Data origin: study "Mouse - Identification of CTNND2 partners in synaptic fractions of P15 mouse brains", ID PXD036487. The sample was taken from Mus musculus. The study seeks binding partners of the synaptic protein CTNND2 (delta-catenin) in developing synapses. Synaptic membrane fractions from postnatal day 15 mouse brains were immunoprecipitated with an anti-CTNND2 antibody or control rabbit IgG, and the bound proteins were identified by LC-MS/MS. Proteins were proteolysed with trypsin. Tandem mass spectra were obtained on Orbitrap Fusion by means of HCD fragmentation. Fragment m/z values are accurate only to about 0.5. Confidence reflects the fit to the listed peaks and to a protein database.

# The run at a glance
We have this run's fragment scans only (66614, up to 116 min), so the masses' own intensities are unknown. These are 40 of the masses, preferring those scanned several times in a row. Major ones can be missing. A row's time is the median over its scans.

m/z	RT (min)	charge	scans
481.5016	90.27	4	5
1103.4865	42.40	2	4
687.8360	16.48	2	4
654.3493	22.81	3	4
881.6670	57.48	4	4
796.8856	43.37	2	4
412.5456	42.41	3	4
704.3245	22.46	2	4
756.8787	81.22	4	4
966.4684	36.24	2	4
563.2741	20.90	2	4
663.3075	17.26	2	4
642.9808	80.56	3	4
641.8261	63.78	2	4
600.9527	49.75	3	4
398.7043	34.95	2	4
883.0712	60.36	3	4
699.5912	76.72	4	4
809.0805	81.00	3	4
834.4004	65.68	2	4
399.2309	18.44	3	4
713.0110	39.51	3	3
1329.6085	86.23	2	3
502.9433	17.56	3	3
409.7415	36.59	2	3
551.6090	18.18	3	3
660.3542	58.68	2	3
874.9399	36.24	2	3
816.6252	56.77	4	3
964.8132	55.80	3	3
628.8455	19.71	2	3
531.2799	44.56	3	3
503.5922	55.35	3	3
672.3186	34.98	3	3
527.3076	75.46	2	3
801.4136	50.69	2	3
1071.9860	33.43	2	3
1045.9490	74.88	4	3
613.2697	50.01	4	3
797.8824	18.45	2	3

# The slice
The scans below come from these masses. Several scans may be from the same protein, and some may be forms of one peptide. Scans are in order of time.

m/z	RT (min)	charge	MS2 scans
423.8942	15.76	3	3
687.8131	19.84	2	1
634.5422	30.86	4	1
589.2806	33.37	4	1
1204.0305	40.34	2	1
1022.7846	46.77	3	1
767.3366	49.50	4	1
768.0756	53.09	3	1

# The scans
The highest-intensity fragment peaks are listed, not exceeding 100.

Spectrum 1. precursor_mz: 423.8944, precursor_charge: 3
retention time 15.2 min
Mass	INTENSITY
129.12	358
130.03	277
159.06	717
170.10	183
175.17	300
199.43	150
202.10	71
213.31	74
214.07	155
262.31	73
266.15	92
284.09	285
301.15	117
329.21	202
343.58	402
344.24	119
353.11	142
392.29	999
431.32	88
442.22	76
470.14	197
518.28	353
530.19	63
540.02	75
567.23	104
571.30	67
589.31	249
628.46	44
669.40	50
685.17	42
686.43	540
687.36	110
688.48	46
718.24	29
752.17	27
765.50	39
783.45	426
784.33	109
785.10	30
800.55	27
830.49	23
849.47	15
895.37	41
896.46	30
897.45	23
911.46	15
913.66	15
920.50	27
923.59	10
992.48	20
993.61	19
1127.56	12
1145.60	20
Top candidate: WNSVPPASAGKR, 99%
Peak annotations: immonium W 159.06, y1 175.17, b2-NH3 284.09, b2 301.15, y7^2 343.58, y8^2 392.29, y4 431.32, b4-NH3 470.14, y5 518.28, b5-NH3 567.23, y6-H2O 571.30, y6 589.31, y7-NH3 669.40, y7 686.43, y7 13C 687.36, y8-H2O 765.50, y8 783.45, y8 13C 784.33

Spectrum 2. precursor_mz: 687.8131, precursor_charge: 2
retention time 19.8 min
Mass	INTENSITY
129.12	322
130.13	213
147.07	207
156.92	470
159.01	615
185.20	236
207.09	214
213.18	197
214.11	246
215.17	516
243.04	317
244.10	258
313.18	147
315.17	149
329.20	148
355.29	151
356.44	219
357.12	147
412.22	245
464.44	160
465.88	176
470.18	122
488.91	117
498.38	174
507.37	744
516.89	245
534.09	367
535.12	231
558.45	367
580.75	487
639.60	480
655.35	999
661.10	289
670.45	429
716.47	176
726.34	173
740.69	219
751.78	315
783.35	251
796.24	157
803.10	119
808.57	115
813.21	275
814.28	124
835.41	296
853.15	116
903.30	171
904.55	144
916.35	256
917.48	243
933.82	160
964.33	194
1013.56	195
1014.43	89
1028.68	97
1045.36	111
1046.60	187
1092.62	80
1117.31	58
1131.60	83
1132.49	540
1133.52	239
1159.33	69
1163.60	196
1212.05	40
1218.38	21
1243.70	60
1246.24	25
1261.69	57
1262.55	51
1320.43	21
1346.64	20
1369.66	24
Top candidate: LESECSAPGEQPK, 99%
Peak annotations: y1-H2O 129.12, y1 147.07, a2 215.17, b2 243.04, a5 534.09, y5 558.45, y6 655.35, y7 726.34, y8-NH3 796.24, y8 813.21, y8 13C 814.28, y9 916.35, y10 1045.36, b11 1131.60, y11 1132.49, y11 13C 1133.52, y12-H2O 1243.70, y12 1261.69, y12 13C 1262.55

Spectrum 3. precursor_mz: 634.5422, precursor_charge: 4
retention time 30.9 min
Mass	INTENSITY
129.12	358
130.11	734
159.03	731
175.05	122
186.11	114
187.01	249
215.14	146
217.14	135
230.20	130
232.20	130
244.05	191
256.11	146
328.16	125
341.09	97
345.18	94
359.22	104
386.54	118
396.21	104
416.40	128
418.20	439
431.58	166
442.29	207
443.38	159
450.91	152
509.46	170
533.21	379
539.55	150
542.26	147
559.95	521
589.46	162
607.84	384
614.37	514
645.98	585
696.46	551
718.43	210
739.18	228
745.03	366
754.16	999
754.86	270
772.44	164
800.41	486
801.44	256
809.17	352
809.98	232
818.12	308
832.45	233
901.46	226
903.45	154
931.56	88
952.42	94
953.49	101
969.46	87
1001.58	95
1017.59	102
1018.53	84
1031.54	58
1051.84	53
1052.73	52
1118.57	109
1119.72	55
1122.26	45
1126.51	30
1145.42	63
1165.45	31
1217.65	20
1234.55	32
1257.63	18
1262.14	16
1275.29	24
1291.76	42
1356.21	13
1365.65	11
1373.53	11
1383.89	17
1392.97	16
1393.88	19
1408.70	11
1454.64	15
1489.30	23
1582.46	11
Top candidate: KTEPSAWTQDTGDTNANGKDWGR, 99%
Peak annotations: immonium W 159.03, y1 175.05, y2-NH3 215.14, b2 230.20, y2 232.20, b3 359.22, y3 418.20, y9^2 509.46, y4 533.21, y10^2 559.95, b6 614.37, y12^2 645.98, y13^2 696.46, y6 718.43, y14-H2O^2 745.03, y14^2 754.16, a7 772.44, b7 800.41, b7 13C 801.44, y15^2 818.12, y7 832.45, b8 901.46, y8 903.45, y17-H2O^2 952.42, y9 1017.59, y9 13C 1018.53, y19-H2O^2 1031.54, y10 1118.57, y10 13C 1119.72, b10-H2O 1126.51

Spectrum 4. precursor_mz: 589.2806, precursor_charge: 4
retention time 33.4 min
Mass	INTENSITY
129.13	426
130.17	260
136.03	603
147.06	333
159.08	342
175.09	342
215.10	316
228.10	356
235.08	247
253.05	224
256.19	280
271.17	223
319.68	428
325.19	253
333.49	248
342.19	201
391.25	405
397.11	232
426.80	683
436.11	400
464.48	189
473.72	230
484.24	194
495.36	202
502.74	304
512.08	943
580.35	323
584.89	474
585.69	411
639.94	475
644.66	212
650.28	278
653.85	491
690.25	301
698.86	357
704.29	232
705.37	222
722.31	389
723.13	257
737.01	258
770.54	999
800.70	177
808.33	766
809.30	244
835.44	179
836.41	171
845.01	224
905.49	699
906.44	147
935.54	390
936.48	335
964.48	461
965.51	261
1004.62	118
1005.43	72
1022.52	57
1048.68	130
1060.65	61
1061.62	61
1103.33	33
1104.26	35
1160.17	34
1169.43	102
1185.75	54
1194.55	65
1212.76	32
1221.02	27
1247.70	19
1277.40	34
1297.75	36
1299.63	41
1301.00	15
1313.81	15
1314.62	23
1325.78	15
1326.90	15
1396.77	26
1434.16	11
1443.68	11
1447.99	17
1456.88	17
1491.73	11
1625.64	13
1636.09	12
Top candidate: HDGKEVDEGDSHLNVQVSNFK, 99%
Peak annotations: y1-H2O 129.13, y1 147.06, b2-H2O 235.08, b2 253.05, b6^2 333.49, b7^2 391.25, b12^3 436.11, b9^2 484.24, y4 495.36, b14^3 512.08, parent-H2O^4 584.89, y17^3 639.94, b12-H2O^2 644.66, b12^2 653.85, y6-H2O 704.29, y6 722.31, b20^3 737.01, y15^2 845.01, y8 935.54, y9 1048.68, b20^2 1104.26, b11 1169.43, y10 1185.75

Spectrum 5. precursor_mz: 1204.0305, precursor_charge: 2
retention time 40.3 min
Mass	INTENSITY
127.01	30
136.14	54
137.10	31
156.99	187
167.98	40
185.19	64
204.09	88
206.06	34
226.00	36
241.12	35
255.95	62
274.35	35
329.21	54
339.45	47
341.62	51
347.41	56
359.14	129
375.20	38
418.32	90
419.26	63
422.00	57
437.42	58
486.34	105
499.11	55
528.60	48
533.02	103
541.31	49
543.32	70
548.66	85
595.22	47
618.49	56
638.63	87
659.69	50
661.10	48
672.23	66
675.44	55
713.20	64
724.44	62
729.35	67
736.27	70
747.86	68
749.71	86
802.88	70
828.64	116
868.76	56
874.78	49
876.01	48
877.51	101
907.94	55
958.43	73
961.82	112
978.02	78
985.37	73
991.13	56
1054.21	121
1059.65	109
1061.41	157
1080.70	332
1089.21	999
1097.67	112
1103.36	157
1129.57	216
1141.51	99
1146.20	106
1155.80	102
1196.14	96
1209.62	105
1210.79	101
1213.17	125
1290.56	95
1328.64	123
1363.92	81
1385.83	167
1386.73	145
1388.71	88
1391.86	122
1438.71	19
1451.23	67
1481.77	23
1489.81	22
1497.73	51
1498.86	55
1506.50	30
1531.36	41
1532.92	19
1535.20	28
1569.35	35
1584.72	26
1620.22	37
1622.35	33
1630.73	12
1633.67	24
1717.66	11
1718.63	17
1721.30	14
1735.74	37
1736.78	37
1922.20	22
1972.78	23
Compared with scan 3, this peptide measures about 128.09 Da lighter. The peaks in common include that scan's y3. Moved by the same mass: scan 3's b6 to 486.34 (b5 here), b7 to 672.23 (b6 here).
Top candidate: TEPSAWTQDTGDTNANGKDWGR, 90%
Peak annotations: y3 418.32, b5 486.34, b6 672.23, y16^2 868.76, y17^2 961.82, y20^2 1089.21, y12 1290.56, y13 1391.86, y14-NH3 1489.81, y16 1735.74, y16 13C 1736.78, b19-NH3 1972.78

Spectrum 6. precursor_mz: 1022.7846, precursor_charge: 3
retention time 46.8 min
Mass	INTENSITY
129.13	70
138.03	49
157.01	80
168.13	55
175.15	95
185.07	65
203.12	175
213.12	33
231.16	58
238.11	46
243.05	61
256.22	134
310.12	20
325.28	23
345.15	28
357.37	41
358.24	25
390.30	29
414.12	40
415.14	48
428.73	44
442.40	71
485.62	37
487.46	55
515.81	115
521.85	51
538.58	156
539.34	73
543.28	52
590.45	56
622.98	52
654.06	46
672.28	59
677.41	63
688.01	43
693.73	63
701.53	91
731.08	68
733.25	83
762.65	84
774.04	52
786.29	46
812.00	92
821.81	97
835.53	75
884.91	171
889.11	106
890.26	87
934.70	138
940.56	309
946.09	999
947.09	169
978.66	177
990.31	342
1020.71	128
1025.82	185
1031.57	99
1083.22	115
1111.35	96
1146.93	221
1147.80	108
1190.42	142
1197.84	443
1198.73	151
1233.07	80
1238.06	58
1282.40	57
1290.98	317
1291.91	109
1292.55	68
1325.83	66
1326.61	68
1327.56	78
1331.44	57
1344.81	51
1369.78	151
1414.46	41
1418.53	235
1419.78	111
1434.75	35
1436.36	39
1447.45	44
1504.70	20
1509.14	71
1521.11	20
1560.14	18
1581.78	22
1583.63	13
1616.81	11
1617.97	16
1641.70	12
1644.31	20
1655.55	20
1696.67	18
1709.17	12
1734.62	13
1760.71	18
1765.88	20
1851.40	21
Top candidate: TEPSAWTQDTGDTNANGKDWGRNWSDR selected as M+1, 70% / TEPSAWTQDTGDTNAN[Deamidated]GKDWGRNWSDR, 20%
Deamidation and a 13C precursor both add about 1 Da.
Peak annotations (best match): y1-H2O 157.01, y1 175.15, a2 203.12, b2-H2O 213.12, b2 231.16, b3-H2O 310.12, b4 415.14, b6 672.28, y5 677.41, y15^2 889.11, y25^3 or y16^2 946.09, y18^2 1025.82, y19^2 1083.22, y20^2 1146.93, y21^2 1197.84, y22^2 1290.98, y24^2 1369.78, y25^2 1418.53, b14 1504.70

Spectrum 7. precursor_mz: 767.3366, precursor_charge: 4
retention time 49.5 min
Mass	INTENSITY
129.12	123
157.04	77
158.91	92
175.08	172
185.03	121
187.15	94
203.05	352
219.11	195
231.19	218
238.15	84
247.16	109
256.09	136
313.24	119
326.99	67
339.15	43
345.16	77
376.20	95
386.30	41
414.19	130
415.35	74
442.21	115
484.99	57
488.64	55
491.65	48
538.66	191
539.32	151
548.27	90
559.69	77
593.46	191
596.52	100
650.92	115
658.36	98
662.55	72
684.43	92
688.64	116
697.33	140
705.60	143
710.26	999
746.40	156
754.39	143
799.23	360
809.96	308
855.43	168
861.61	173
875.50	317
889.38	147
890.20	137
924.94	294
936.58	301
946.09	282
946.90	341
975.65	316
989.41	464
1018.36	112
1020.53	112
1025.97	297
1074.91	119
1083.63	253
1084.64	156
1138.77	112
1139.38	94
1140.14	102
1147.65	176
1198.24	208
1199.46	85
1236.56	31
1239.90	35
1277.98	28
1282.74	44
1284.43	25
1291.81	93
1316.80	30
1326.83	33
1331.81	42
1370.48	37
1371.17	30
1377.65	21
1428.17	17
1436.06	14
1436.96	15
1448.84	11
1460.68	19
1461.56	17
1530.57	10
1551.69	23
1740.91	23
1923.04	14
Top candidate: TEPSAWTQDTGDTNAN[Deamidated]GKDWGRNWSDR, 90%
Peak annotations: y1-H2O 157.04, immonium W 158.91, y1 175.08, a2 203.05, b2 231.19, y5^2 339.15, y8^2 538.66, y15^3 593.46, y9^2 596.52, y17^3 650.92, y18^3 684.43, y12^2 746.40, y21^3 799.23, y15^2 889.38, y25^3 946.09, y16^2 946.90, y17^2 975.65, y26^3 989.41, y18^2 1025.97, y19^2 1083.63, y20^2 1147.65, y21^2 1198.24, y23^2 1326.83, y24^2 1370.48

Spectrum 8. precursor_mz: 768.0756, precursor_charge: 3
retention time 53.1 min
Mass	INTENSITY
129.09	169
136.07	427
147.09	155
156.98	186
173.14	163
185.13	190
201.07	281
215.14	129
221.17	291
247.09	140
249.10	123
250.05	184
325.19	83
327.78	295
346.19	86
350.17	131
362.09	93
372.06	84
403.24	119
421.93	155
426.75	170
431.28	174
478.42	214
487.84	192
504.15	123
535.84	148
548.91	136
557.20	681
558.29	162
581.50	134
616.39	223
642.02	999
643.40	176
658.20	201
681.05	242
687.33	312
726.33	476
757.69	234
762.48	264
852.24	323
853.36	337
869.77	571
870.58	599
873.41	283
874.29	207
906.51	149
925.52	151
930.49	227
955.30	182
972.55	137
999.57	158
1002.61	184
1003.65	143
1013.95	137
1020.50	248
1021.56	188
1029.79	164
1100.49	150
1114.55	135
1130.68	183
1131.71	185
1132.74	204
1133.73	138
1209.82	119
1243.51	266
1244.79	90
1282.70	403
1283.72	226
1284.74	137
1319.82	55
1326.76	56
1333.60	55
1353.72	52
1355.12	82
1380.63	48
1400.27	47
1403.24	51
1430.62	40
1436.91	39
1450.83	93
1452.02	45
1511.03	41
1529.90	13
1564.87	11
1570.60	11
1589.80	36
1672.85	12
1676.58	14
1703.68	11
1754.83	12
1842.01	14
Top candidate: REEAAPPTPAPDDLAQLKNLR, 90%
Peak annotations: a1 129.09, y1-H2O 156.98, b6^2 327.78, y7^2 421.93, b8^2 426.75, y8^2 or y13-H2O^3 478.42, y9^2 535.84, b5 557.20, b5 13C 558.29, y11^2 642.02, y5 643.40, y13^2 726.33, b8 852.24, y16^2 873.41, b10 1020.50, b10 13C 1021.56, y11 1282.70, y11 13C 1283.72, y12 1353.72, y13 1450.83, y13 13C 1452.02

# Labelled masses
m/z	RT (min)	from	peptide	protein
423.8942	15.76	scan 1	WNSVPPASAGKR	Mtdh
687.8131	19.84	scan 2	LESECSAPGEQPK	Slc4a10 (or a close relative)
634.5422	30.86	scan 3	KTEPSAWTQDTGDTNANGKDWGR	Mtdh
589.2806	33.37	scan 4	HDGKEVDEGDSHLNVQVSNFK	a variant or close relative of Mtdh
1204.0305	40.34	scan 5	TEPSAWTQDTGDTNANGKDWGR	Mtdh
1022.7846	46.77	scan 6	TEPSAWTQDTGDTNANGKDWGRNWSDR selected as M+1 (uncertain)	Mtdh
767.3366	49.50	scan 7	TEPSAWTQDTGDTNAN[Deamidated]GKDWGRNWSDR	Mtdh
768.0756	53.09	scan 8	REEAAPPTPAPDDLAQLKNLR	Mtdh

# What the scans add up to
- Scans 1, 3, 4, 5, 6, 7 and 8: 6 peptides of Protein LYRIC (Mtdh, Q80WJ7) or of its close relatives.